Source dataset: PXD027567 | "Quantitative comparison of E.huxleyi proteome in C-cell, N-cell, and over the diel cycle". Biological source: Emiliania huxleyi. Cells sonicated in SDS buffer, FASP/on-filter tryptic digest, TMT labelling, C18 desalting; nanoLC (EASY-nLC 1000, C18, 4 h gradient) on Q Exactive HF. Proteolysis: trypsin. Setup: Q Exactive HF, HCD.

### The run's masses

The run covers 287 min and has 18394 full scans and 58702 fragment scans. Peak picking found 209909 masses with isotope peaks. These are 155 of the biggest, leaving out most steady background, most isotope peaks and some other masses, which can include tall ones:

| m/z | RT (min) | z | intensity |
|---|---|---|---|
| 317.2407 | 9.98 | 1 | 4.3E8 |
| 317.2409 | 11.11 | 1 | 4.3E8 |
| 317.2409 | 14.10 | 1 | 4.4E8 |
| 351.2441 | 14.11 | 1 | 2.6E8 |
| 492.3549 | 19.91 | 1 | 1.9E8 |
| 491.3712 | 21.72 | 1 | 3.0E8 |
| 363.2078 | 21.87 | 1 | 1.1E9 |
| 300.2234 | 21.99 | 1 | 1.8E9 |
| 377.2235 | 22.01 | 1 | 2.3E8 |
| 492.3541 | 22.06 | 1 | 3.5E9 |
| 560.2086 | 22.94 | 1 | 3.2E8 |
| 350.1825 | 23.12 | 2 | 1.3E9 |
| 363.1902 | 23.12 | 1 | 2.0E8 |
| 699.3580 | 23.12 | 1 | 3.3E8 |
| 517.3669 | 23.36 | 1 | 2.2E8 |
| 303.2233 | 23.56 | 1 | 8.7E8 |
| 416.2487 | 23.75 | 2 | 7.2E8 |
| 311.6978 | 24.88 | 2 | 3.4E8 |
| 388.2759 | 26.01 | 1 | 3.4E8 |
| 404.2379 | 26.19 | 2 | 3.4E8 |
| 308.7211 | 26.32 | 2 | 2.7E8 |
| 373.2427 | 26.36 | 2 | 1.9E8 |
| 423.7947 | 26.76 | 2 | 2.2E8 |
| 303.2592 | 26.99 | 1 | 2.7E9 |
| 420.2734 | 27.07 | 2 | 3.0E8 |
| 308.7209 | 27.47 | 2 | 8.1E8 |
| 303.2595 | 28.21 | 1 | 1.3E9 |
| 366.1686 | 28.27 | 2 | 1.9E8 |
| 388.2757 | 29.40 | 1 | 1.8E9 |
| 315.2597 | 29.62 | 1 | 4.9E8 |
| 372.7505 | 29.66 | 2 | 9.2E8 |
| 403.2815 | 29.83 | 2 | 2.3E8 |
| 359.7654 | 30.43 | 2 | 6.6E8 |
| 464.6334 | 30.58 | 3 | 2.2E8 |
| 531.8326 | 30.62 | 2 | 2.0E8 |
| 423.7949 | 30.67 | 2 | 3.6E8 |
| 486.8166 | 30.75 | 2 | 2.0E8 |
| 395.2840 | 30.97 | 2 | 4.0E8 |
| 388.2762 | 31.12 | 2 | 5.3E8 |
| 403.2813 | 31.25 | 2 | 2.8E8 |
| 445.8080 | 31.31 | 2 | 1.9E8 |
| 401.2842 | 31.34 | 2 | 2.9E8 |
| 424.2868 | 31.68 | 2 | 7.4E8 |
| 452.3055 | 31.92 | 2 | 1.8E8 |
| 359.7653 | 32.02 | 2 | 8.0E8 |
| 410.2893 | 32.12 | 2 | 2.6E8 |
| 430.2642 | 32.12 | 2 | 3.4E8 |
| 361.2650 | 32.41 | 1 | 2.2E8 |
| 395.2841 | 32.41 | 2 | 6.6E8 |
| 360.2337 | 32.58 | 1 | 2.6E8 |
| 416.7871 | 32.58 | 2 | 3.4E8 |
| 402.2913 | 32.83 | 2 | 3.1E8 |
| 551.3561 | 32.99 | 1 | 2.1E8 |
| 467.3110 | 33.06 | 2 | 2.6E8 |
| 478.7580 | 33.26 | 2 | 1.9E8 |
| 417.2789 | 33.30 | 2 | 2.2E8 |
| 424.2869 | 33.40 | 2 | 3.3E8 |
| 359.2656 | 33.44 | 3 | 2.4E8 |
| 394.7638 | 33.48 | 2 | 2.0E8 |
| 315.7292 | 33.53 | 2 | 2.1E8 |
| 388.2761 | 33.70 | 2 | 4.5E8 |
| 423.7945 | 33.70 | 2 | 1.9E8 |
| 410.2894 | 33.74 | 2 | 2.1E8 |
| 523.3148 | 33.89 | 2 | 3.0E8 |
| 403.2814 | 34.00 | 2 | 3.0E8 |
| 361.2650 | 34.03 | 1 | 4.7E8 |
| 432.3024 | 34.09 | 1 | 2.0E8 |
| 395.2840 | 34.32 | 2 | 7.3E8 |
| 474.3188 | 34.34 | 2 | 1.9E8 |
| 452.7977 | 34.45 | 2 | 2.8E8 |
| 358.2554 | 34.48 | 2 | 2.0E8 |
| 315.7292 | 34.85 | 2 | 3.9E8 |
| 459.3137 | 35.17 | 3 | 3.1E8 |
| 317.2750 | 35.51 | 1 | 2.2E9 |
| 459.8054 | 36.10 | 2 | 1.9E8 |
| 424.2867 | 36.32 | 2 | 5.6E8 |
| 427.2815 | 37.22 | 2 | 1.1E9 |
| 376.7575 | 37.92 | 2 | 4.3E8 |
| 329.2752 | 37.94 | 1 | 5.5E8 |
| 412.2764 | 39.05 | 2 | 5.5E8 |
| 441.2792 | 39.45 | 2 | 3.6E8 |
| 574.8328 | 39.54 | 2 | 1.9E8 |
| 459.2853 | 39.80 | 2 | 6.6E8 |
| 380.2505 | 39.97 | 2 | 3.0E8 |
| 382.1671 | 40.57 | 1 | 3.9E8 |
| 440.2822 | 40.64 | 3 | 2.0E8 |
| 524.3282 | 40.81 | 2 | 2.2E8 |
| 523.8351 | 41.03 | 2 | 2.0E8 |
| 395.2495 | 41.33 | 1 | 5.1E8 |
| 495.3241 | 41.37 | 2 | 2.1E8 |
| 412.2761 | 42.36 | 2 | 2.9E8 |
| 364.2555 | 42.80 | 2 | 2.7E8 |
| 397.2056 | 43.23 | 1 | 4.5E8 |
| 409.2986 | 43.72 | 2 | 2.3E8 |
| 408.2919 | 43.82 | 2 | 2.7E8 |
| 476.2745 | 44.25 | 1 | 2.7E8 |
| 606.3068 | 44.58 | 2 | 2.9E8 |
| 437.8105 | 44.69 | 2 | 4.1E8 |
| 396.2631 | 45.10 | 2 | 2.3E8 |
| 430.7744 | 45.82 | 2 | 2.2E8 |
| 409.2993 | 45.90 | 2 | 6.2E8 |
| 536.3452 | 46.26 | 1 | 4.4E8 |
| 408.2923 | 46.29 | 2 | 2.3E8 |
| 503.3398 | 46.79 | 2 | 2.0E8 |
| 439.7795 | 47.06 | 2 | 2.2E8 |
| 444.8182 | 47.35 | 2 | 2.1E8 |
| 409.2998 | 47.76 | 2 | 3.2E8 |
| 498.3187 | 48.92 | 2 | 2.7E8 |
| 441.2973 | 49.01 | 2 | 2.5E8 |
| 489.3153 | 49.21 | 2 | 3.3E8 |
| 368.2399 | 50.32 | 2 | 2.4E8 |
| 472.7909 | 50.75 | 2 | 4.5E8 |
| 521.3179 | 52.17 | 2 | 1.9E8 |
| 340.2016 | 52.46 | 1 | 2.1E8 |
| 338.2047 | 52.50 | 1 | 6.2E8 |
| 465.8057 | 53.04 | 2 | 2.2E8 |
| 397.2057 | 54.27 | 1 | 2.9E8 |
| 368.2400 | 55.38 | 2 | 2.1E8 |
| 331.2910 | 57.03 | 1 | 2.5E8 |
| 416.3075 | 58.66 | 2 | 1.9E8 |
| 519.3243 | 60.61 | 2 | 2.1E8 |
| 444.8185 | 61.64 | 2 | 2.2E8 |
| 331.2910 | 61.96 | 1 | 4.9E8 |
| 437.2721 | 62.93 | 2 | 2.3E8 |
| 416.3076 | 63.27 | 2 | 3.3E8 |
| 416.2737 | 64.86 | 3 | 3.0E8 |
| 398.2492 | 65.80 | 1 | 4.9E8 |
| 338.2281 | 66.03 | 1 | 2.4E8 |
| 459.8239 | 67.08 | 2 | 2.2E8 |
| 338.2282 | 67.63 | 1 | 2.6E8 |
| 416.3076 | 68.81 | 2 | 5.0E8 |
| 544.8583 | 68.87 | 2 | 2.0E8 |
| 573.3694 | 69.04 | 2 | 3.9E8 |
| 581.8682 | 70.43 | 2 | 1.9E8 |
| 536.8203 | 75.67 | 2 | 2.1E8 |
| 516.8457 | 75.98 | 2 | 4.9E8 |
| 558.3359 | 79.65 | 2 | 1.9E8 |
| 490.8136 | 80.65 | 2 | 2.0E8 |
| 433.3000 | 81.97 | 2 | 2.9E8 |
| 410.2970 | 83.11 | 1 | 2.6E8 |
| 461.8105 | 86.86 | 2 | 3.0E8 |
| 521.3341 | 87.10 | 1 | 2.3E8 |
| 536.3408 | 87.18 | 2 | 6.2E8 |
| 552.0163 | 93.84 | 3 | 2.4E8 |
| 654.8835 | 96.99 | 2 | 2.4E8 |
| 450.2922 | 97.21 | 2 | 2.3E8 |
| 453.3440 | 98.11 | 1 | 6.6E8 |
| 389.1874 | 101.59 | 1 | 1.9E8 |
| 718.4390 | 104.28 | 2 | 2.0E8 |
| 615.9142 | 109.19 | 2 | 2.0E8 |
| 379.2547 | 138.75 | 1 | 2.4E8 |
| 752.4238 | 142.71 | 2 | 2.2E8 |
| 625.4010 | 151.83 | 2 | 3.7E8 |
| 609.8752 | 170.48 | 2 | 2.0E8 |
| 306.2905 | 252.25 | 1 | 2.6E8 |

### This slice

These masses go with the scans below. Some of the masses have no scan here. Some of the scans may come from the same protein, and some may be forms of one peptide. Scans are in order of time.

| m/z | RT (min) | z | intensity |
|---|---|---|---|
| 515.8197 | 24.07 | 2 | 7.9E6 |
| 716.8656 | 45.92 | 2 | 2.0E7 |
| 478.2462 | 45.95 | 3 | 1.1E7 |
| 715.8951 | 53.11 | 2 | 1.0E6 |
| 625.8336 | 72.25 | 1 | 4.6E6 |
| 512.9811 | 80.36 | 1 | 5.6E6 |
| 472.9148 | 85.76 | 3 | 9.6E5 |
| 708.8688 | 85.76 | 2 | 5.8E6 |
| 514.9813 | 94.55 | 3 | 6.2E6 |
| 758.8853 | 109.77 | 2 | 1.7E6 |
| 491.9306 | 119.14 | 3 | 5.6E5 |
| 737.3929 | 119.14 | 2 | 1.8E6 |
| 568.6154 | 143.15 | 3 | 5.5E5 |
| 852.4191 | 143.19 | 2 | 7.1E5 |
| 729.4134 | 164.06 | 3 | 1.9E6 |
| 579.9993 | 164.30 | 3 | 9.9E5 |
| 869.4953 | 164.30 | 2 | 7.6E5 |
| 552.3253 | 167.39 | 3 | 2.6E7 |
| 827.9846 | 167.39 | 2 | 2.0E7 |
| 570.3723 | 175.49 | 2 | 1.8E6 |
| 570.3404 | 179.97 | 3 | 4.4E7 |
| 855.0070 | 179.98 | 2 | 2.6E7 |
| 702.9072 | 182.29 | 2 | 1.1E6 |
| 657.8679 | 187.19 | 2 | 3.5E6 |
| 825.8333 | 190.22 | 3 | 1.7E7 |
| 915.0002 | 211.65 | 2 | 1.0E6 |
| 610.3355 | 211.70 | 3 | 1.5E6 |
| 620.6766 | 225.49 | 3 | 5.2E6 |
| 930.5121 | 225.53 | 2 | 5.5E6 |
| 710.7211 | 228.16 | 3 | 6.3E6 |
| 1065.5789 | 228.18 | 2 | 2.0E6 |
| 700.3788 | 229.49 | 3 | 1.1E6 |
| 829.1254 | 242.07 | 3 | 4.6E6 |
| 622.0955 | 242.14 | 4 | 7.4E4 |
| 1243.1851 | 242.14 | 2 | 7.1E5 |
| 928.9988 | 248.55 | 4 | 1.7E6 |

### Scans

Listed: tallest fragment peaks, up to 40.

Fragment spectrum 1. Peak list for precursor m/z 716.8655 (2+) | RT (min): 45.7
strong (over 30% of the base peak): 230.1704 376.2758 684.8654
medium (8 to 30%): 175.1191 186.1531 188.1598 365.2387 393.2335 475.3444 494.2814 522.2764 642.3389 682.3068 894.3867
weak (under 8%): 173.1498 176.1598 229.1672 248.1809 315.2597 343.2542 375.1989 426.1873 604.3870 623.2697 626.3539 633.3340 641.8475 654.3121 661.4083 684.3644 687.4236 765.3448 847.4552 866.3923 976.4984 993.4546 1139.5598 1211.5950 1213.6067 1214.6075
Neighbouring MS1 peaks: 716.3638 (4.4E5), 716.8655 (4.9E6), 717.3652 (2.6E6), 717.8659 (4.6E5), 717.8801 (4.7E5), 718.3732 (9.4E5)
Ions assigned:
230.1704 → tag ion
684.8654 → prec-64^2+
376.2758 → y1
522.2764 → b2
393.2335 → b1
475.3444 → y2
365.2387 → a1
894.3867 → b5-64
494.2814 → a2
682.3068 → b3
993.4546 → b6-64
687.4236 → y4-64
604.3870 → y3
976.4984 → y6-64
847.4552 → y5-64
654.3121 → a3
765.3448 → b4-64
Rank 1: [+229.1629]-YEC[+57.0215]M[+15.9949]EVK[+229.1629] (99%)

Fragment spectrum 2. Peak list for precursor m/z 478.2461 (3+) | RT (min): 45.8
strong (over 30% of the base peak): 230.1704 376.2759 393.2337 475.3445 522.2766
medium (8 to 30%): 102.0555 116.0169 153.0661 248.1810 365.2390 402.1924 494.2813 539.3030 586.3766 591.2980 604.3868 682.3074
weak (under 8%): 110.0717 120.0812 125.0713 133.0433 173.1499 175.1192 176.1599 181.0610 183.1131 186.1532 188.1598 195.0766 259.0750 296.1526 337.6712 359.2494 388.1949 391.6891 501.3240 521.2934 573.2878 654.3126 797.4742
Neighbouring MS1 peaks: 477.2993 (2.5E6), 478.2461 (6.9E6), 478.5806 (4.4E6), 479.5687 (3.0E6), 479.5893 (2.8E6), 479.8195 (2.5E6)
Same neutral mass as scan 1, at another charge and at about the same time. Recurring here: scan 1's b1, b2, b3, y1, y2 and y3.
Ions assigned:
230.1704 → tag ion
376.2759 → y1
522.2766 → b2
475.3445 → y2
393.2337 → b1
682.3074 → b3
586.3766 → y3-18
494.2813 → a2
365.2390 → a1
102.0555 → Imm-E
604.3868 → y3
133.0433 → Imm-C(cam)
654.3126 → a3
359.2494 → y1-17
Rank 1: [+229.1629]-YEC[+57.0215]M[+15.9949]EVK[+229.1629] (99%)

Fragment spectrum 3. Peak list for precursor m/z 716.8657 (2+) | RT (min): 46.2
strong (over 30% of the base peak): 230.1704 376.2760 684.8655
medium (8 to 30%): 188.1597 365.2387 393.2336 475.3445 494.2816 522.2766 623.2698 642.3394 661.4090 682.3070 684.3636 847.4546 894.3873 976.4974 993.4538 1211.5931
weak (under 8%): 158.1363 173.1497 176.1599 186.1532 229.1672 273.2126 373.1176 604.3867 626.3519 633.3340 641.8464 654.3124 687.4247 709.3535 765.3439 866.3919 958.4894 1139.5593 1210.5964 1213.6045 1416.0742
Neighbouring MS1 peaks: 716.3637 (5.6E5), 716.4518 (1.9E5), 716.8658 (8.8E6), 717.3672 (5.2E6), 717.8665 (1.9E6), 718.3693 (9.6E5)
Same neutral mass as scan 2, at another charge and at about the same time. The peaks in common include scan 2's b1, b2, b3, y1, y2 and y3.
Ions assigned:
230.1704 → tag ion
684.8655 → prec-64^2+
376.2760 → y1
393.2336 → b1
475.3445 → y2
522.2766 → b2
365.2387 → a1
894.3873 → b5-64
682.3070 → b3
494.2816 → a2
976.4974 → y6-64
847.4546 → y5-64
993.4538 → b6-64
654.3124 → a3
687.4247 → y4-64
604.3867 → y3
765.3439 → b4-64
Rank 1: [+229.1629]-YEC[+57.0215]M[+15.9949]EVK[+229.1629] (99%)

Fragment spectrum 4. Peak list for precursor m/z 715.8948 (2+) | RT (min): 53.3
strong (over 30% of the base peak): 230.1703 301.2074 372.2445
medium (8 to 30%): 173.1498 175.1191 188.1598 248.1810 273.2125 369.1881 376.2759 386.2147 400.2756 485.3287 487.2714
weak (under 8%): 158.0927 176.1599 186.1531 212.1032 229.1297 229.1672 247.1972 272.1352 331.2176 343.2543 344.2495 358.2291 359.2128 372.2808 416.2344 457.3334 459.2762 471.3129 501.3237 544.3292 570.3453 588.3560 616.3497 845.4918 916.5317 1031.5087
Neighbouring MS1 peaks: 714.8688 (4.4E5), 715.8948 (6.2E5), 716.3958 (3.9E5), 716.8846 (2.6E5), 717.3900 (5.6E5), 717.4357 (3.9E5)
Ions assigned:
230.1703 → tag ion
301.2074 → b1
273.2125 → a1
175.1191 → y1
386.2147 → y3
400.2756 → b2
369.1881 → y3-17
372.2808 → a2
588.3560 → b4
501.3237 → b3
158.0927 → y1-17
272.1352 → y2-17
916.5317 → b8
570.3453 → b4-18
845.4918 → b7
1031.5087 → y10
Rank 1: [+229.1629]-AVTSLSGAEPNR (99%)

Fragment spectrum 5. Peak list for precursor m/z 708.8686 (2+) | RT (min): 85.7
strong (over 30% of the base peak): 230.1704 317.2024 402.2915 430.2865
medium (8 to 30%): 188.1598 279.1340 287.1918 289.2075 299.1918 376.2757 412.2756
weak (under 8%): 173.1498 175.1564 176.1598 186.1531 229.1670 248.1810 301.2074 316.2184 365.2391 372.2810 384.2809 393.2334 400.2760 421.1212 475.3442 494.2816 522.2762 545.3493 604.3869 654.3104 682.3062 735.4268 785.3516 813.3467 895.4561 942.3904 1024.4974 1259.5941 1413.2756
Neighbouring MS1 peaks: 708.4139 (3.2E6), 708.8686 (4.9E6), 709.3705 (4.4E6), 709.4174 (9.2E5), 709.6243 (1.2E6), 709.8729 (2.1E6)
Relative to scan 1, the neutral mass is about 15.99 Da lighter. The peaks in common include scan 1's b1, b2, b3, y1, y2 and y3.
Ions assigned:
230.1704 → tag ion
376.2757 → y1
475.3442 → y2
393.2334 → b1
942.3904 → b5
522.2762 → b2
682.3062 → b3
365.2391 → a1
494.2816 → a2
654.3104 → a3
813.3467 → b4
895.4561 → y5
604.3869 → y3
735.4268 → y4
1024.4974 → y6
785.3516 → a4
Rank 1: [+229.1629]-YEC[+57.0215]MEVK[+229.1629] (90%)

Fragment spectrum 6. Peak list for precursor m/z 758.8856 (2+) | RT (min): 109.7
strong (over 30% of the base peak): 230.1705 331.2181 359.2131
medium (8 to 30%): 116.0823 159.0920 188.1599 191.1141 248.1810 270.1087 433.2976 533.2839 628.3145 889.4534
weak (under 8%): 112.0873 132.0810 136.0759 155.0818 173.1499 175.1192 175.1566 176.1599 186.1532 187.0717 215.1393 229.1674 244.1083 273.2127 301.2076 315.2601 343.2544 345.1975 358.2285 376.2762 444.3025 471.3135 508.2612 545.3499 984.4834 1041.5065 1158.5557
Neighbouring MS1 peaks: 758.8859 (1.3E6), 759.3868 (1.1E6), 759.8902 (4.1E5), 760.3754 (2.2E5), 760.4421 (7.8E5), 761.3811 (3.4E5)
Ions assigned:
230.1705 → tag ion
331.2181 → a1
359.2131 → b1
628.3145 → b4
889.4534 → y8
159.0920 → Imm-W
533.2839 → y4
270.1087 → internal PGD
1158.5557 → y11
175.1192 → y1
1041.5065 → b9
984.4834 → b8
112.0873 → Imm-R-17
Rank 1: [+229.1629]-EPGDIGGEGW[+15.9949]VR (35%)

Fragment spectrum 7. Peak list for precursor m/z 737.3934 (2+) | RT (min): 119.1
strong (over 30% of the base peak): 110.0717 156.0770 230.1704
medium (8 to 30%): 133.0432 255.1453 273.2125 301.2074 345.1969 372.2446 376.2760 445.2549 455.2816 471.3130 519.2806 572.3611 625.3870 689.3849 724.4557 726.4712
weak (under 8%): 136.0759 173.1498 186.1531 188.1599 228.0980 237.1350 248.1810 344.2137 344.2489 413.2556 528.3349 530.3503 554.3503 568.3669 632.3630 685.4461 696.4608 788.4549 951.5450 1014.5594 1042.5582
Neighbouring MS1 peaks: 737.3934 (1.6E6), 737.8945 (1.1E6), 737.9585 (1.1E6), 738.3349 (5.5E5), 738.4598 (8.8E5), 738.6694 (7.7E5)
Ions assigned:
156.0770 → y1
110.0717 → Imm-H
230.1704 → tag ion
372.2446 → b2
301.2074 → b1
625.3870 → b5-64
273.2125 → a1
455.2816 → b3-64
724.4557 → b6-64
255.1453 → y2
689.3849 → b5
519.2806 → b3
133.0432 → Imm-C(cam)
1042.5582 → b9-64
344.2489 → a2
788.4549 → b6
568.3669 → b4-64
237.1350 → y2-18
632.3630 → b4
Rank 1: [+229.1629]-AAM[+15.9949]LGVTGC[+57.0215]LVH (99%)

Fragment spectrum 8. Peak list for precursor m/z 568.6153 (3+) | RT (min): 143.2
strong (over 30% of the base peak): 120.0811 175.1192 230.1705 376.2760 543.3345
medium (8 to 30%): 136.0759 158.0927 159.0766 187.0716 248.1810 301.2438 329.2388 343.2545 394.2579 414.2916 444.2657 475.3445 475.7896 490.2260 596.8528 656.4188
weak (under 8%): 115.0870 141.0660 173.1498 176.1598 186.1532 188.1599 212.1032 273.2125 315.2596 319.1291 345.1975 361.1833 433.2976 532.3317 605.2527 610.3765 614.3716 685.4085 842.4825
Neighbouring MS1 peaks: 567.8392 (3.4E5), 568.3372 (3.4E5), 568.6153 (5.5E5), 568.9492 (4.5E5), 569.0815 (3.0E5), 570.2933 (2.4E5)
Ions assigned:
230.1705 → tag ion
543.3345 → b3
175.1192 → y1
656.4188 → b4
343.2545 → b1
414.2916 → b2
158.0927 → y1-17
490.2260 → y4
842.4825 → b6
605.2527 → y5
315.2596 → a1
361.1833 → y3
Rank 1: [+229.1629]-LAELADAADDEADR (99%)

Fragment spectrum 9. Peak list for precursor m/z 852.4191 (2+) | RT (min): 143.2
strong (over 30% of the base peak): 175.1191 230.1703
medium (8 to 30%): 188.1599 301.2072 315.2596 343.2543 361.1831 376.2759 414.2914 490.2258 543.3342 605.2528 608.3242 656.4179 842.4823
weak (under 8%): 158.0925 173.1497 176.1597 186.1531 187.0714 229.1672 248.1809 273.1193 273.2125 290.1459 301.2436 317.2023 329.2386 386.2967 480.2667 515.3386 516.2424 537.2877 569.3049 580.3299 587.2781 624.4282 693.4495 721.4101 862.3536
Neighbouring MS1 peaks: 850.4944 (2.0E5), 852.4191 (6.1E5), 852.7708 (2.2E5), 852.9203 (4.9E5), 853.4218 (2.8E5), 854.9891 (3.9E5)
The same neutral mass as scan 8, in a different charge state and at about the same time. The peaks in common include that scan's b2, b3, b4, b6, y1, y3, y4 and y5.
Ions assigned:
230.1703 → tag ion
175.1191 → y1
414.2914 → b2
543.3342 → b3
343.2543 → b1
490.2258 → y4
315.2596 → a1
605.2528 → y5
656.4179 → b4
842.4823 → b6
361.1831 → y3
158.0925 → y1-17
862.3536 → y8
290.1459 → y2
515.3386 → a3
386.2967 → a2
273.1193 → y2-17
187.0714 → internal AD
Rank 1: [+229.1629]-LAELADAADDEADR (99%)

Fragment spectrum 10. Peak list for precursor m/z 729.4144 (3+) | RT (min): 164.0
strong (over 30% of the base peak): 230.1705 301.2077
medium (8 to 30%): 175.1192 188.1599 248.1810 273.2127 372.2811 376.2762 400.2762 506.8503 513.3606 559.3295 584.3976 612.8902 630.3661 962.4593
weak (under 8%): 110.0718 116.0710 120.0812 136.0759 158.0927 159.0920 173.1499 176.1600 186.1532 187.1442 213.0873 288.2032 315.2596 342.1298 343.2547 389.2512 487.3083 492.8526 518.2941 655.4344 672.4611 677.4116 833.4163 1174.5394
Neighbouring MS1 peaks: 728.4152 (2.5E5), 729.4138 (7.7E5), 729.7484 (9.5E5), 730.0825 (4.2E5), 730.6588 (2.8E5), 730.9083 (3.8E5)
Ions assigned:
230.1705 → tag ion
301.2077 → b1
400.2762 → b2
175.1192 → y1
273.2127 → a1
513.3606 → b3
506.8503 → b6^2+
612.8902 → b8^2+
584.3976 → b4
962.4593 → y7
372.2811 → a2
1174.5394 → y9
158.0927 → y1-17
389.2512 → y3
677.4116 → b9^2+
518.2941 → y4
655.4344 → b5
342.1298 → internal PDE
213.0873 → internal PD
833.4163 → y6
159.0920 → Imm-W
288.2032 → y2
Rank 1: [+229.1629]-AVLAAK[+229.1629]PDEWEETLR (99%)

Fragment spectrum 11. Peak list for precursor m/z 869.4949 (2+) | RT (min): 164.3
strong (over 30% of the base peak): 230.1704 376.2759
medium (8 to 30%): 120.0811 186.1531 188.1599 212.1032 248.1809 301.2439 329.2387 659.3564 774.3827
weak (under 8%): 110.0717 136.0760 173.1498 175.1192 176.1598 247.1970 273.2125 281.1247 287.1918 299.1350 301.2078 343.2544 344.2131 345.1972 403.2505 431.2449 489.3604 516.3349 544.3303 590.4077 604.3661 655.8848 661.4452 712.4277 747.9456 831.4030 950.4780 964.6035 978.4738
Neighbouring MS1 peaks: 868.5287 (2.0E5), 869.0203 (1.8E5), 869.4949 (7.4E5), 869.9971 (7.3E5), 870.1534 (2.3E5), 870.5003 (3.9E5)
Ions assigned:
230.1704 → tag ion
376.2759 → y1
659.3564 → b5
774.3827 → b6
120.0811 → Imm-F
978.4738 → b8
489.3604 → y2
431.2449 → b3
287.1918 → b1
661.4452 → y4
590.4077 → y3
964.6035 → y7
950.4780 → a8
403.2505 → a3
344.2131 → b2
544.3303 → b4
831.4030 → b7
516.3349 → a4
Rank 1: [+229.1629]-GGSLDDGFVATIK[+229.1629] (99%)

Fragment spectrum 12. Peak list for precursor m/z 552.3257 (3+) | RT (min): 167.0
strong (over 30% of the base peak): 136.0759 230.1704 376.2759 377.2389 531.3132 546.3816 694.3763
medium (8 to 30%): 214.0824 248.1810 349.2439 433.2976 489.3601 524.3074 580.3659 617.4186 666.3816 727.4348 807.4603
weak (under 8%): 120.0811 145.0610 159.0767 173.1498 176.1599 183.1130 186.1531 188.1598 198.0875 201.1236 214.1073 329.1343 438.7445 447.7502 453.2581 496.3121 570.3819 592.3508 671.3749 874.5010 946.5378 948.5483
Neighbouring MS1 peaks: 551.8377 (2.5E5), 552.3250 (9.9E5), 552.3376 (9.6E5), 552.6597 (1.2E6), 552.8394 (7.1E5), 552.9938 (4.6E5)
Ions assigned:
230.1704 → tag ion
376.2759 → y1
694.3763 → b4
377.2389 → b1
546.3816 → y3
531.3132 → b3
136.0759 → Imm-Y
666.3816 → a4
349.2439 → a1
489.3601 → y2
617.4186 → y4
807.4603 → b5
120.0811 → Imm-F
201.1236 → internal LS
183.1130 → internal LS-18
145.0610 → internal SG
159.0767 → internal SA
Rank 1: [+229.1629]-FPGYLSGSAGLK[+229.1629] (99%)

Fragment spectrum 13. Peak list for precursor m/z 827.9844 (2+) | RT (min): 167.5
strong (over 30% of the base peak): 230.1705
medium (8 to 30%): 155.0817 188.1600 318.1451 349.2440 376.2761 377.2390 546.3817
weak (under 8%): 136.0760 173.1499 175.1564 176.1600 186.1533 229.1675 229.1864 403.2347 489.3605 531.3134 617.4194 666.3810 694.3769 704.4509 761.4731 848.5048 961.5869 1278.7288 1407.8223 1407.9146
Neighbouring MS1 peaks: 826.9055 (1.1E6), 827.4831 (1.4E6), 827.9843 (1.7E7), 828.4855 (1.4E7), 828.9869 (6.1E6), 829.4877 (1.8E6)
The same neutral mass as scan 12, in a different charge state. The peaks in common include that scan's b1, b3, b4, y1, y2, y3 and y4.
Ions assigned:
230.1705 → tag ion
349.2440 → a1
377.2390 → b1
376.2761 → y1
546.3817 → y3
318.1451 → internal PGY
155.0817 → internal PG
848.5048 → y7
136.0760 → Imm-Y
761.4731 → y6
617.4194 → y4
489.3605 → y2
694.3769 → b4
531.3134 → b3
666.3810 → a4
961.5869 → y8
1278.7288 → y11
704.4509 → y5
Rank 1: [+229.1629]-FPGYLSGSAGLK[+229.1629] (99%)

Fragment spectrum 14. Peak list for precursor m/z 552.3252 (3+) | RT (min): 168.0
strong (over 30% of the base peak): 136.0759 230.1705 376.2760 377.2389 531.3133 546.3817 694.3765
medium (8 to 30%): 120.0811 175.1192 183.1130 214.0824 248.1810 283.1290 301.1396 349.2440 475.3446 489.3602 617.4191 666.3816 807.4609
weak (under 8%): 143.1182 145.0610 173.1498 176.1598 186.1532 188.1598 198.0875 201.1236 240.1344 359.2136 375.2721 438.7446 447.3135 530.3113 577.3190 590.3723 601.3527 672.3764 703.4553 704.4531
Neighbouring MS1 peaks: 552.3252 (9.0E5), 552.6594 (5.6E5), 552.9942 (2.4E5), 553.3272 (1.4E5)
Same neutral mass as scan 13, in a different charge state. Shared peaks include that scan's b1, b3, b4, y1, y2, y3, y4 and y5.
Ions assigned:
376.2760 → y1
230.1705 → tag ion
694.3765 → b4
546.3817 → y3
136.0759 → Imm-Y
531.3133 → b3
377.2389 → b1
666.3816 → a4
489.3602 → y2
120.0811 → Imm-F
349.2440 → a1
807.4609 → b5
617.4191 → y4
183.1130 → internal LS-18
201.1236 → internal LS
145.0610 → internal SG
704.4531 → y5
Rank 1: [+229.1629]-FPGYLSGSAGLK[+229.1629] (99%)

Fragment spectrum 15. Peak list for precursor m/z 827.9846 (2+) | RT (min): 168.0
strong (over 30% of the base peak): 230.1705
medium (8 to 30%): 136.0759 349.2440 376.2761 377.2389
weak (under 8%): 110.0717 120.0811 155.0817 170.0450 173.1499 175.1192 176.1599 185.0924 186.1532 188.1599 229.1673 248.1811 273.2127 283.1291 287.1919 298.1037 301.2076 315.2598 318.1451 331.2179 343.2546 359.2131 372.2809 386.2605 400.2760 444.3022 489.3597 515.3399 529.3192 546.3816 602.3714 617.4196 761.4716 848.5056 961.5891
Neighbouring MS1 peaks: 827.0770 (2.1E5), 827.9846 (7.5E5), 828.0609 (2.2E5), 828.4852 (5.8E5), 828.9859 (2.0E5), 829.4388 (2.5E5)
Same precursor as scan 13. Recurring here: scan 13's b1, y1, y2, y3, y4, y6, y7 and y8.
Ions assigned:
230.1705 → tag ion
376.2761 → y1
349.2440 → a1
377.2389 → b1
136.0759 → Imm-Y
546.3816 → y3
318.1451 → internal PGY
120.0811 → Imm-F
848.5056 → y7
489.3597 → y2
761.4716 → y6
617.4196 → y4
961.5891 → y8
Rank 1: [+229.1629]-FPGYLSGSAGLK[+229.1629] (99%)

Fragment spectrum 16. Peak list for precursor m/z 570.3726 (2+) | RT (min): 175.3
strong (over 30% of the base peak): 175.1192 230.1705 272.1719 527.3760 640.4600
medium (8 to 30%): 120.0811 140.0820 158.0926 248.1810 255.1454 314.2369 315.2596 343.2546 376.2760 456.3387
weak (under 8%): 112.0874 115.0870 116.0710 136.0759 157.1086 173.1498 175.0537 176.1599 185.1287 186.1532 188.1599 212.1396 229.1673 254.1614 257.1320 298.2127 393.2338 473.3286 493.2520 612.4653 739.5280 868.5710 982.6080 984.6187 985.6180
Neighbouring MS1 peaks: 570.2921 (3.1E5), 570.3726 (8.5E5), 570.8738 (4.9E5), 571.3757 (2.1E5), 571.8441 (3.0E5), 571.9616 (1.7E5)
Ions assigned:
272.1719 → y2
230.1705 → tag ion
175.1192 → y1
527.3760 → b3
640.4600 → b4
343.2546 → b1
456.3387 → b2
255.1454 → y2-17
315.2596 → a1
158.0926 → y1-17
739.5280 → b5
254.1614 → y2-18
112.0874 → Imm-R-17
868.5710 → b6
157.1086 → y1-18
185.1287 → internal LA
612.4653 → a4
298.2127 → internal LAL
Rank 1: [+229.1629]-LLALVEPR (99%)

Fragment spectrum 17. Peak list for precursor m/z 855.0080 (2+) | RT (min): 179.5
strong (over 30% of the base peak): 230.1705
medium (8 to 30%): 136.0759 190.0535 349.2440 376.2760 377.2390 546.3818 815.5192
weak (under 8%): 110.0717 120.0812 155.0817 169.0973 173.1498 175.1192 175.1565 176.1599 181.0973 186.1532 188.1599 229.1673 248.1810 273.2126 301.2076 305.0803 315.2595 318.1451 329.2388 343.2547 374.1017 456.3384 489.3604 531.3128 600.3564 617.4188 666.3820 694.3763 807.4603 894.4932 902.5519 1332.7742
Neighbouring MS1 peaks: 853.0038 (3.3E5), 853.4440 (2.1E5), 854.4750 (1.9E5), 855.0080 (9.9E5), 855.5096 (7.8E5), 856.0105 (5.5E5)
Ions assigned:
230.1705 → tag ion
376.2760 → y1
377.2390 → b1
349.2440 → a1
136.0759 → Imm-Y
546.3818 → y3
815.5192 → y6
318.1451 → internal PGY
902.5519 → y7
617.4188 → y4
666.3820 → a4
120.0812 → Imm-F
694.3763 → b4
531.3128 → b3
489.3604 → y2
894.4932 → b6
1332.7742 → y11
807.4603 → b5
Rank 1: [+229.1629]-FPGYLSPTAGLK[+229.1629] (99%)

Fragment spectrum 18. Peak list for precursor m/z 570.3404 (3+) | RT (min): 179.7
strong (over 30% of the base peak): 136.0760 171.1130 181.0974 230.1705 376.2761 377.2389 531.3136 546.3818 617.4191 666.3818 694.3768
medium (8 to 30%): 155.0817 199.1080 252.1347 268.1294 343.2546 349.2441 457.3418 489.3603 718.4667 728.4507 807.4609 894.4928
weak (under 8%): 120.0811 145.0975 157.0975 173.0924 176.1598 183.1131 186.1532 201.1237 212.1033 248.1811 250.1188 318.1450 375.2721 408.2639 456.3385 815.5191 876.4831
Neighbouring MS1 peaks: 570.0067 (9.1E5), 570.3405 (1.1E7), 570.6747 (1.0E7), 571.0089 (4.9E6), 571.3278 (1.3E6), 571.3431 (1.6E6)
The same neutral mass as scan 17, in a different charge state and at about the same time. The peaks in common include scan 17's b4, b5, b6, y1, y2, y3, y4 and y6.
Ions assigned:
376.2761 → y1
230.1705 → tag ion
546.3818 → y3
694.3768 → b4
377.2389 → b1
531.3136 → b3
617.4191 → y4
181.0974 → internal PT-18
136.0760 → Imm-Y
171.1130 → internal GL
666.3818 → a4
489.3603 → y2
349.2441 → a1
807.4609 → b5
199.1080 → internal PT
718.4667 → y5
155.0817 → internal PG
894.4928 → b6
201.1237 → internal LS
318.1450 → internal PGY
145.0975 → internal TA-28
876.4831 → b6-18
120.0811 → Imm-F
815.5191 → y6
408.2639 → y6^2+
183.1131 → internal LS-18
173.0924 → internal TA
Rank 1: [+229.1629]-FPGYLSPTAGLK[+229.1629] (99%)

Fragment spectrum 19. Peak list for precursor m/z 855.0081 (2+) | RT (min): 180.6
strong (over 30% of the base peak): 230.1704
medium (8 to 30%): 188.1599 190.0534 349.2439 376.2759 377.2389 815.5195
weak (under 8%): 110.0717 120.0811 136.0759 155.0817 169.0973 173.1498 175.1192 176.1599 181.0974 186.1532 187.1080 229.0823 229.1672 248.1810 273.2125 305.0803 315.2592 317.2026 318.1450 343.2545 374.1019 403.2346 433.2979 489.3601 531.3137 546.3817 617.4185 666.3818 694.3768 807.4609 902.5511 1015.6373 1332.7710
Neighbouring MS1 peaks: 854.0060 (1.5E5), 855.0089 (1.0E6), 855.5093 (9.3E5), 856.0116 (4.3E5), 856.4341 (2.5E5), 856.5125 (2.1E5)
The same precursor as scan 17. The peaks in common include scan 17's b5, y1, y2, y3, y4, y6, y7 and y11.
Ions assigned:
230.1704 → tag ion
377.2389 → b1
376.2759 → y1
349.2439 → a1
815.5195 → y6
136.0759 → Imm-Y
546.3817 → y3
318.1450 → internal PGY
617.4185 → y4
120.0811 → Imm-F
694.3768 → b4
902.5511 → y7
666.3818 → a4
489.3601 → y2
531.3137 → b3
1332.7710 → y11
807.4609 → b5
1015.6373 → y8
Rank 1: [+229.1629]-FPGYLSPTAGLK[+229.1629] (99%)

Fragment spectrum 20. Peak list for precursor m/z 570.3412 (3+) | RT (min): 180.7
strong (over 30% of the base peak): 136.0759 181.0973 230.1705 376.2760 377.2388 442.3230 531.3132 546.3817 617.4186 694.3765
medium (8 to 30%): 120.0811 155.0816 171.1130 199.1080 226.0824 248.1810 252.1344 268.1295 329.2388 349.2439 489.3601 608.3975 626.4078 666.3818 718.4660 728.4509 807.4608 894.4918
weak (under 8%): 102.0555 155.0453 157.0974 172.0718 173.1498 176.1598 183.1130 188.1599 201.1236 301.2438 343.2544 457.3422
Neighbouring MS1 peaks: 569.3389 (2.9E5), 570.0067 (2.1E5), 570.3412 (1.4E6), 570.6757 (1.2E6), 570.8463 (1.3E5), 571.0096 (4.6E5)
The same neutral mass as scan 19, at another charge and at about the same time. Recurring here: that scan's b1, b3, b4, b5, y1, y2, y3 and y4.
Ions assigned:
230.1705 → tag ion
376.2760 → y1
546.3817 → y3
694.3765 → b4
136.0759 → Imm-Y
377.2388 → b1
531.3132 → b3
617.4186 → y4
181.0973 → internal PT-18
171.1130 → internal GL
666.3818 → a4
489.3601 → y2
349.2439 → a1
120.0811 → Imm-F
199.1080 → internal PT
807.4608 → b5
718.4660 → y5
155.0816 → internal PG
894.4918 → b6
201.1236 → internal LS
183.1130 → internal LS-18
Rank 1: [+229.1629]-FPGYLSPTAGLK[+229.1629] (99%)

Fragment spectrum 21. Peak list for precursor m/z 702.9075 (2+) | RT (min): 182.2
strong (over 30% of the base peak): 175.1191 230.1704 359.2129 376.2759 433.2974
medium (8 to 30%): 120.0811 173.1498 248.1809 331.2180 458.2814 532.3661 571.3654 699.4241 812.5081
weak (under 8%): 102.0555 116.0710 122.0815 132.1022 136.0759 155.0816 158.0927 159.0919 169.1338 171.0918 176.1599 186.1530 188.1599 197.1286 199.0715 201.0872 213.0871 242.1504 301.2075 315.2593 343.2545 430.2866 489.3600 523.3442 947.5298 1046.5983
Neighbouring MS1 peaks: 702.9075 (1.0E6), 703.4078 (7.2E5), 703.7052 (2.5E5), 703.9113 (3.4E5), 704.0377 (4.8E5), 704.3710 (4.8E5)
Ions assigned:
230.1704 → tag ion
359.2129 → b1
175.1191 → y1
120.0811 → Imm-F
699.4241 → b4
458.2814 → b2
331.2180 → a1
571.3654 → b3
812.5081 → b5
158.0927 → y1-17
102.0555 → Imm-E
430.2866 → a2
1046.5983 → y9
947.5298 → y8
Rank 1: [+229.1629]-EVLQLFAAER (90%)

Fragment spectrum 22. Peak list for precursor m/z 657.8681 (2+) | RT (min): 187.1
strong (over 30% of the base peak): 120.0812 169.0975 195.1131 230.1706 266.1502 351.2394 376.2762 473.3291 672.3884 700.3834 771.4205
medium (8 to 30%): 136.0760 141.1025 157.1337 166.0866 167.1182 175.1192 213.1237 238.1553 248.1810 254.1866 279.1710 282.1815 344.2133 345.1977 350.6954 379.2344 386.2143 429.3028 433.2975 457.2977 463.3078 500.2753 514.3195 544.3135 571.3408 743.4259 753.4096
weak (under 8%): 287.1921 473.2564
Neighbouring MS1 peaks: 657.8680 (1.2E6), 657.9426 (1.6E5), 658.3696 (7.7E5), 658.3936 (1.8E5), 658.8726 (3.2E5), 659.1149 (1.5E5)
Ions assigned:
266.1502 → internal APP
230.1706 → tag ion
700.3834 → b6
771.4205 → b7
120.0812 → Imm-F
672.3884 → a6
571.3408 → b5
379.2344 → internal PPAI
457.2977 → b3
544.3135 → y5
514.3195 → b4
279.1710 → y2
282.1815 → internal PAI
743.4259 → a7
166.0866 → y1
344.2133 → b2
429.3028 → a3
753.4096 → b7-18
287.1921 → b1
Rank 1: [+229.1629]-GGLGGEAPPAIF (99%)

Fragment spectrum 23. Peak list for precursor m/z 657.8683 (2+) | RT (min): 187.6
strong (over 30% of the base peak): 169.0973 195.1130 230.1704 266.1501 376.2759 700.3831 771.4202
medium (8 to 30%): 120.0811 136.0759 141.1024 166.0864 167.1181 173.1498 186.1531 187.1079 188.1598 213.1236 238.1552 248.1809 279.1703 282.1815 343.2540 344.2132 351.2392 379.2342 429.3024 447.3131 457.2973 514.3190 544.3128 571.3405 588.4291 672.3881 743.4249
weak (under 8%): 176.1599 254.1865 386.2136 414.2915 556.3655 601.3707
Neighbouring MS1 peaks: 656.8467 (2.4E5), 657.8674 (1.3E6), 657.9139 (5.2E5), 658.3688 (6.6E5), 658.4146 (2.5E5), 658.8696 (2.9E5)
Same precursor as scan 22. Shared peaks include that scan's b3, b4, b5, b6, b7, y1, y2 and y5.
Ions assigned:
230.1704 → tag ion
700.3831 → b6
266.1501 → internal APP
771.4202 → b7
120.0811 → Imm-F
672.3881 → a6
457.2973 → b3
571.3405 → b5
379.2342 → internal PPAI
344.2132 → b2
514.3190 → b4
544.3128 → y5
279.1703 → y2
429.3024 → a3
282.1815 → internal PAI
166.0864 → y1
743.4249 → a7
Rank 1: [+229.1629]-GGLGGEAPPAIF (99%)

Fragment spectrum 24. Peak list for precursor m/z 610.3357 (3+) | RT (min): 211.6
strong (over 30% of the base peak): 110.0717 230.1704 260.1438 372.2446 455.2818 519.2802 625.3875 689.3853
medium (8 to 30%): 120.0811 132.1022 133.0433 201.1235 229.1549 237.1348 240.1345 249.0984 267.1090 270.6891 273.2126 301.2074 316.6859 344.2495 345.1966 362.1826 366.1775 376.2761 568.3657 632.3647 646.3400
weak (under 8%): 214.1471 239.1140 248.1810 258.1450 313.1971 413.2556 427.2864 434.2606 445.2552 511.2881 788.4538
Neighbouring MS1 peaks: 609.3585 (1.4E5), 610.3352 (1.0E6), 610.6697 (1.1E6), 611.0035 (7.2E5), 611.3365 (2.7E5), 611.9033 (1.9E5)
Against scan 7, the neutral mass is about 355.21 Da heavier. Shared peaks include scan 7's b1, b2, b3, b4, b5 and b6. Shifted by that mass: scan 7's y1 to 511.2881 (y4 here).
Ions assigned:
519.2802 → b3
372.2446 → b2
110.0717 → Imm-H
689.3853 → b5
455.2818 → b3-64
625.3875 → b5-64
230.1704 → tag ion
267.1090 → internal HE
132.1022 → y1
301.2074 → b1
249.0984 → internal HE-18
237.1348 → internal VH
632.3647 → b4
366.1775 → internal VHE
568.3657 → b4-64
201.1235 → internal VT
133.0433 → Imm-C(cam)
344.2495 → a2
240.1345 → internal GVT-18
273.2126 → a1
258.1450 → internal GVT
239.1140 → internal HE-28
788.4538 → b6
511.2881 → y4
Rank 1: [+229.1629]-AAM[+15.9949]LGVTGC[+57.0215]LVHELL (99%)

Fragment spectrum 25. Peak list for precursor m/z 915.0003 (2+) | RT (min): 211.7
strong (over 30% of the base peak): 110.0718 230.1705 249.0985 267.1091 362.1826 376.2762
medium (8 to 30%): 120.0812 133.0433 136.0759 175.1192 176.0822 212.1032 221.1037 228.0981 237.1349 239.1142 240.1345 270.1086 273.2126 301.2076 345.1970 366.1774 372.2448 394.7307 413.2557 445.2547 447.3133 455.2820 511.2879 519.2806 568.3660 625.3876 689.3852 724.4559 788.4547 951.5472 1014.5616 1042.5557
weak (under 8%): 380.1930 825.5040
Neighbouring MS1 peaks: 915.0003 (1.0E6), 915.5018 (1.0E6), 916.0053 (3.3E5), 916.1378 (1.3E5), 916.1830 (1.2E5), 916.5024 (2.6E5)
The same neutral mass as scan 24, in a different charge state and at about the same time. Recurring here: scan 24's b1, b2, b3, b5, b6 and y4.
Ions assigned:
110.0718 → Imm-H
230.1705 → tag ion
362.1826 → internal HEL-18
625.3876 → b5-64
301.2076 → b1
372.2448 → b2
724.4559 → b6-64
455.2820 → b3-64
788.4547 → b6
689.3852 → b5
273.2126 → a1
1042.5557 → b9-64
519.2806 → b3
366.1774 → internal VHE
568.3660 → b4-64
511.2879 → y4
133.0433 → Imm-C(cam)
825.5040 → b7-64
380.1930 → internal HEL
Rank 1: [+229.1629]-AAM[+15.9949]LGVTGC[+57.0215]LVHELL (75%)

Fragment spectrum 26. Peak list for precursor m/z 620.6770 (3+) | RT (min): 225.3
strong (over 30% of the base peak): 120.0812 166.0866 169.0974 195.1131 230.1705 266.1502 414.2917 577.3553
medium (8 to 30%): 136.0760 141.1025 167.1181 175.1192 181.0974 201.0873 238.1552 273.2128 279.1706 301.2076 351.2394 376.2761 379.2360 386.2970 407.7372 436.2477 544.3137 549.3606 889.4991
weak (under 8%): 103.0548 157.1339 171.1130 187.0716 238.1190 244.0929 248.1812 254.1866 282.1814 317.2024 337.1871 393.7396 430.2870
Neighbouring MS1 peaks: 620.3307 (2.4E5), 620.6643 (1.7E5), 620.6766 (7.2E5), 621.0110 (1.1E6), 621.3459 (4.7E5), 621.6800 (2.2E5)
Relative to scan 23, the neutral mass is about 545.29 Da heavier. Recurring here: scan 23's y1, y2 and y5. Shifted by that mass: scan 23's b2 to 889.4991 (b7 here).
Ions assigned:
120.0812 → Imm-F
577.3553 → b3
266.1502 → internal APP
414.2917 → b2
166.0866 → y1
195.1131 → internal PP
230.1705 → tag ion
169.0974 → internal AP
301.2076 → b1
889.4991 → b7
141.1025 → internal AP-28
544.3137 → y5
379.2360 → internal PPAI
136.0760 → Imm-Y
549.3606 → a3
279.1706 → y2
167.1181 → internal PP-28
201.0873 → internal EA
273.2128 → a1
386.2970 → a2
282.1814 → internal PAI
244.0929 → internal GGE
171.1130 → internal GL
187.0716 → internal GE
337.1871 → internal APPA
Rank 1: [+229.1629]-ALYPTGGLGGEAPPAIF (90%)

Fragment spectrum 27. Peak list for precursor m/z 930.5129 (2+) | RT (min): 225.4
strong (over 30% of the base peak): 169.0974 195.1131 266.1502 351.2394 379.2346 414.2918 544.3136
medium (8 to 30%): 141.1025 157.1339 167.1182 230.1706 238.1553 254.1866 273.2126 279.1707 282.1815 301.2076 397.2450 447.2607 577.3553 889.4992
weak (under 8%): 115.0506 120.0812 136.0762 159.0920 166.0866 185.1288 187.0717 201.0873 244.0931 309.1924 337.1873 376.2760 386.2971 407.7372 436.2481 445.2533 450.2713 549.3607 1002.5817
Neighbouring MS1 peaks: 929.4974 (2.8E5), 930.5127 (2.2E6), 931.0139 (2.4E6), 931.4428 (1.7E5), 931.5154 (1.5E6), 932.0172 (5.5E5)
Same neutral mass as scan 26, in a different charge state and at about the same time. The peaks in common include that scan's b1, b2, b3, b7, y1, y2 and y5.
Ions assigned:
266.1502 → internal APP
544.3136 → y5
379.2346 → internal PPAI
414.2918 → b2
577.3553 → b3
301.2076 → b1
230.1706 → tag ion
282.1815 → internal PAI
279.1707 → y2
889.4992 → b7
447.2607 → y4
273.2126 → a1
386.2971 → a2
549.3607 → a3
337.1873 → internal APPA
120.0812 → Imm-F
166.0866 → y1
244.0931 → internal GGE
1002.5817 → b8
136.0762 → Imm-Y
Rank 1: [+229.1629]-ALYPTGGLGGEAPPAIF (99%)

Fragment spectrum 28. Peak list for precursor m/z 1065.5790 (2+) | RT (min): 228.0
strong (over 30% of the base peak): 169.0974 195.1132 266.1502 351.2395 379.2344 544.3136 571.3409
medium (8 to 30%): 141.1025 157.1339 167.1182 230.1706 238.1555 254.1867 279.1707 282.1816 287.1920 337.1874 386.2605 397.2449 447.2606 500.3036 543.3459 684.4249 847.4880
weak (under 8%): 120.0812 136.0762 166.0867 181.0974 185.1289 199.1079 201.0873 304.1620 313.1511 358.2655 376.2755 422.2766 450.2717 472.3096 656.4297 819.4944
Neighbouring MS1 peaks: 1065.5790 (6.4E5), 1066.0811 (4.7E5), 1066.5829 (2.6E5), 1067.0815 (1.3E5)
Relative to scan 27, the neutral mass is about 270.13 Da heavier. The peaks in common include that scan's y1, y2, y4 and y5. Shifted by that mass: that scan's b1 to 571.3409 (b4 here), b2 to 684.4249 (b5 here), b3 to 847.4880 (b6 here).
Ions assigned:
266.1502 → internal APP
544.3136 → y5
379.2344 → internal PPAI
571.3409 → b4
282.1816 → internal PAI
684.4249 → b5
500.3036 → b3
847.4880 → b6
230.1706 → tag ion
447.2606 → y4
279.1707 → y2
543.3459 → a4
287.1920 → b1
337.1874 → internal APPA
386.2605 → b2
358.2655 → a2
656.4297 → a5
136.0762 → Imm-Y
120.0812 → Imm-F
313.1511 → internal PTGG
819.4944 → a6
166.0867 → y1
472.3096 → a3
Rank 1: [+229.1629]-GVNALYPTGGLGGEAPPAIF (99%)

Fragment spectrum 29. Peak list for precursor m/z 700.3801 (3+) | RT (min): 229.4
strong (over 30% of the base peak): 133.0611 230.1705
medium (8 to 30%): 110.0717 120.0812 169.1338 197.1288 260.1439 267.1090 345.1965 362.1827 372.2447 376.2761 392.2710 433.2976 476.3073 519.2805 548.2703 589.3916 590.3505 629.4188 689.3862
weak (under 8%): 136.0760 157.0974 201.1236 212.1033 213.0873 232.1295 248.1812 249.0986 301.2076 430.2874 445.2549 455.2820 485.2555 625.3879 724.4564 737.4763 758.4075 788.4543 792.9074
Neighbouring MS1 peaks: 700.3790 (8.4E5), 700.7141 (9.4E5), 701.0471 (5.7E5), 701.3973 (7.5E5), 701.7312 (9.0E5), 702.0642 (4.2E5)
Against scan 24, this peptide measures about 270.13 Da heavier. Recurring here: scan 24's b1, b2, b3, b5 and b6.
Ions assigned:
133.0611 → y1
230.1705 → tag ion
110.0717 → Imm-H
519.2805 → b3
372.2447 → b2
689.3862 → b5
788.4543 → b6
625.3879 → b5-64
792.9074 → b13^2+
455.2820 → b3-64
232.1295 → y2
301.2076 → b1
724.4564 → b6-64
Rank 1: [+229.1629]-AAM[+15.9949]LGVTGC[+57.0215]LVHELLGVN (90%)

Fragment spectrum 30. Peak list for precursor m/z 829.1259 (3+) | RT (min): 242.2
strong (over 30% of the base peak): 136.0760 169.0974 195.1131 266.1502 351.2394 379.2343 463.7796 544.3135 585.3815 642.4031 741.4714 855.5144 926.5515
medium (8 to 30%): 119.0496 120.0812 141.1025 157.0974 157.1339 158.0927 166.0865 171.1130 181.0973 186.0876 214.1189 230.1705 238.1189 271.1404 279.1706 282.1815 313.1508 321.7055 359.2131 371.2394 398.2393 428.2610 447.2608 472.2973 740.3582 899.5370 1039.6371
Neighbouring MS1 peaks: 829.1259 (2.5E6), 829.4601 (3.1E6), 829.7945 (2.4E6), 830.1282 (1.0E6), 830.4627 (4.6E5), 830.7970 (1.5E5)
Against scan 28, this peptide measures about 355.21 Da heavier. Shared peaks include that scan's y1, y2, y4 and y5. Moved by the same mass: scan 28's b1 to 642.4031 (b4 here), b2 to 741.4714 (b5 here), b3 to 855.5144 (b6 here), b4 to 926.5515 (b7 here), b5 to 1039.6371 (b8 here).
Ions assigned:
642.4031 → b4
136.0760 → Imm-Y
266.1502 → internal APP
926.5515 → b7
169.0974 → internal AP
544.3135 → y5
585.3815 → b3
195.1131 → internal PP
741.4714 → b5
855.5144 → b6
379.2343 → internal PPAI
120.0812 → Imm-F
472.2973 → b2
359.2131 → b1
141.1025 → internal AP-28
282.1815 → internal PAI
279.1706 → y2
1039.6371 → b8
166.0865 → y1
271.1404 → internal GVN
214.1189 → internal VN
398.2393 → internal VNAL
447.2608 → y4
313.1508 → internal PTGG
171.1130 → internal LG
230.1705 → tag ion
157.0974 → internal GV
186.0876 → internal NA
158.0927 → internal NA-28
Rank 1: [+229.1629]-ELLGVNALYPTGGLGGEAPPAIF (99%)

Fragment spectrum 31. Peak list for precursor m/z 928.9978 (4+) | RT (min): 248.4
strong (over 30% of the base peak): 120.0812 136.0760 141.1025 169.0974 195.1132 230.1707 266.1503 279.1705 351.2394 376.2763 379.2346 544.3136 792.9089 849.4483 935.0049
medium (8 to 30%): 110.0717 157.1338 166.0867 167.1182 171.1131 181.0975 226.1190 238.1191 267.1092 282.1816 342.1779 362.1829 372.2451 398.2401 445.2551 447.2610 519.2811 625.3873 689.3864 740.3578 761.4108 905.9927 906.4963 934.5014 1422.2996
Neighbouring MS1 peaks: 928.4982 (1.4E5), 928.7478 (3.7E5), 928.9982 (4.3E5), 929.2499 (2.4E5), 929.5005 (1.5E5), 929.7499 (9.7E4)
Ions assigned:
544.3136 → y5
266.1503 → internal APP
136.0760 → Imm-Y
120.0812 → Imm-F
792.9089 → b13^2+
379.2346 → internal PPAI
230.1707 → tag ion
279.1705 → y2
935.0049 → b16^2+ M+1
849.4483 → b14^2+
934.5014 → b16^2+
110.0717 → Imm-H
282.1816 → internal PAI
906.4963 → b15^2+ M+1
398.2401 → internal VNAL
905.9927 → b15^2+
519.2811 → b3
166.0867 → y1
625.3873 → b5-64
689.3864 → b5
372.2451 → b2
342.1779 → internal GVNA
447.2610 → y4
Rank 1: [+229.1629]-AAM[+15.9949]LGVTGC[+57.0215]LVHELLGVNALYPTGGLGGEAPPAIF with an M+2 precursor (90%)

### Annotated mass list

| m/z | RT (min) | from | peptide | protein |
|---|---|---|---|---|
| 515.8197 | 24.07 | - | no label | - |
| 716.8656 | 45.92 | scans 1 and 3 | [+229.1629]-YEC[+57.0215]M[+15.9949]EVK[+229.1629] | Lhcf31 |
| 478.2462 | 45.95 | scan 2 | [+229.1629]-YEC[+57.0215]M[+15.9949]EVK[+229.1629] | Lhcf31 |
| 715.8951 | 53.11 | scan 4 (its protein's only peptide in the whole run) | [+229.1629]-AVTSLSGAEPNR | Vacuolar protein 8 (R1EWB6) (rests on one peptide) |
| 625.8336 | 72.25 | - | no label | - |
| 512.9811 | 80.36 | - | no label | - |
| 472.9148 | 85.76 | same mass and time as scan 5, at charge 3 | [+229.1629]-YEC[+57.0215]MEVK[+229.1629] | Lhcf31 |
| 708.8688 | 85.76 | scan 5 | [+229.1629]-YEC[+57.0215]MEVK[+229.1629] | Lhcf31 |
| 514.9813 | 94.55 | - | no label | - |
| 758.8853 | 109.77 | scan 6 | [+229.1629]-EPGDIGGEGW[+15.9949]VR (only a guess) | a variant or close relative of Lhcf31, if the peptide is right |
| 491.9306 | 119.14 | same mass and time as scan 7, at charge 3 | [+229.1629]-AAM[+15.9949]LGVTGC[+57.0215]LVH | Lhcf31 |
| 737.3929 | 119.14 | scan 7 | [+229.1629]-AAM[+15.9949]LGVTGC[+57.0215]LVH | Lhcf31 |
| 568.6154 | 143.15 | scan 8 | [+229.1629]-LAELADAADDEADR | Uncharacterized protein (A0A7S3X8R7) |
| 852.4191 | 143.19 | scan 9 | [+229.1629]-LAELADAADDEADR | Uncharacterized protein (A0A7S3X8R7) |
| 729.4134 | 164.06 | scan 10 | [+229.1629]-AVLAAK[+229.1629]PDEWEETLR | Uncharacterized protein (A0A7S3X8R7) |
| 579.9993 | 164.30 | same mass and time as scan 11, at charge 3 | [+229.1629]-GGSLDDGFVATIK[+229.1629] | Uncharacterized protein (A0A7S3X8R7) |
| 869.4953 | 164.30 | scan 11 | [+229.1629]-GGSLDDGFVATIK[+229.1629] | Uncharacterized protein (A0A7S3X8R7) |
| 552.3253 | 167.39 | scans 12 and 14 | [+229.1629]-FPGYLSGSAGLK[+229.1629] | a variant or close relative of Lhcf31 |
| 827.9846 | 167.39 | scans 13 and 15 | [+229.1629]-FPGYLSGSAGLK[+229.1629] | a variant or close relative of Lhcf31 |
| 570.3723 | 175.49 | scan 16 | [+229.1629]-LLALVEPR | Uncharacterized protein (A0A7S3X8R7) |
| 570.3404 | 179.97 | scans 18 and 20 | [+229.1629]-FPGYLSPTAGLK[+229.1629] | Lhcf31 |
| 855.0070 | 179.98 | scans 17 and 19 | [+229.1629]-FPGYLSPTAGLK[+229.1629] | Lhcf31 |
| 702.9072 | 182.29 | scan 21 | [+229.1629]-EVLQLFAAER | Uncharacterized protein (A0A7S3X8R7) |
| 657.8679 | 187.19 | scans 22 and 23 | [+229.1629]-GGLGGEAPPAIF | Lhcf31 |
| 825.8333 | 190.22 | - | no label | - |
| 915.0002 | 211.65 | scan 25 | [+229.1629]-AAM[+15.9949]LGVTGC[+57.0215]LVHELL (uncertain) | Lhcf31, if the peptide is right |
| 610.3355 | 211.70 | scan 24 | [+229.1629]-AAM[+15.9949]LGVTGC[+57.0215]LVHELL | Lhcf31 |
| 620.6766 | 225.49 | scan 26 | [+229.1629]-ALYPTGGLGGEAPPAIF | Lhcf31 |
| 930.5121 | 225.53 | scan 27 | [+229.1629]-ALYPTGGLGGEAPPAIF | Lhcf31 |
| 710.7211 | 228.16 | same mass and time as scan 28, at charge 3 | [+229.1629]-GVNALYPTGGLGGEAPPAIF | Lhcf31 |
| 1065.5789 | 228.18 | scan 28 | [+229.1629]-GVNALYPTGGLGGEAPPAIF | Lhcf31 |
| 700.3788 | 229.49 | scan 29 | [+229.1629]-AAM[+15.9949]LGVTGC[+57.0215]LVHELLGVN | Lhcf31 |
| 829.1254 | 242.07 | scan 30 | [+229.1629]-ELLGVNALYPTGGLGGEAPPAIF | Lhcf31 |
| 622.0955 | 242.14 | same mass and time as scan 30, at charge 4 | [+229.1629]-ELLGVNALYPTGGLGGEAPPAIF | Lhcf31 |
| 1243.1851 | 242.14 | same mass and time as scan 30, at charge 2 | [+229.1629]-ELLGVNALYPTGGLGGEAPPAIF | Lhcf31 |
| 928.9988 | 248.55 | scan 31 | [+229.1629]-AAM[+15.9949]LGVTGC[+57.0215]LVHELLGVNALYPTGGLGGEAPPAIF with an M+2 precursor | Lhcf31 |

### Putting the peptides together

- Scans 1, 2, 3, 5, 7, 12, 13, 14, 15, 17, 18, 19, 20, 22, 23, 24, 26, 27, 28, 29, 30 and 31: 11 peptides of Light harvesting protein (Lhcf31, R1F723) or of its close relatives. Scans 6 and 25 may belong here too.
- Scans 8, 9, 10, 11, 16 and 21: 5 peptides of Uncharacterized protein (EHUX00137_LOCUS48633, A0A7S3X8R7). These scans cover residues 82-95, 161-173, 193-210 and 223-237 of its 296 residues.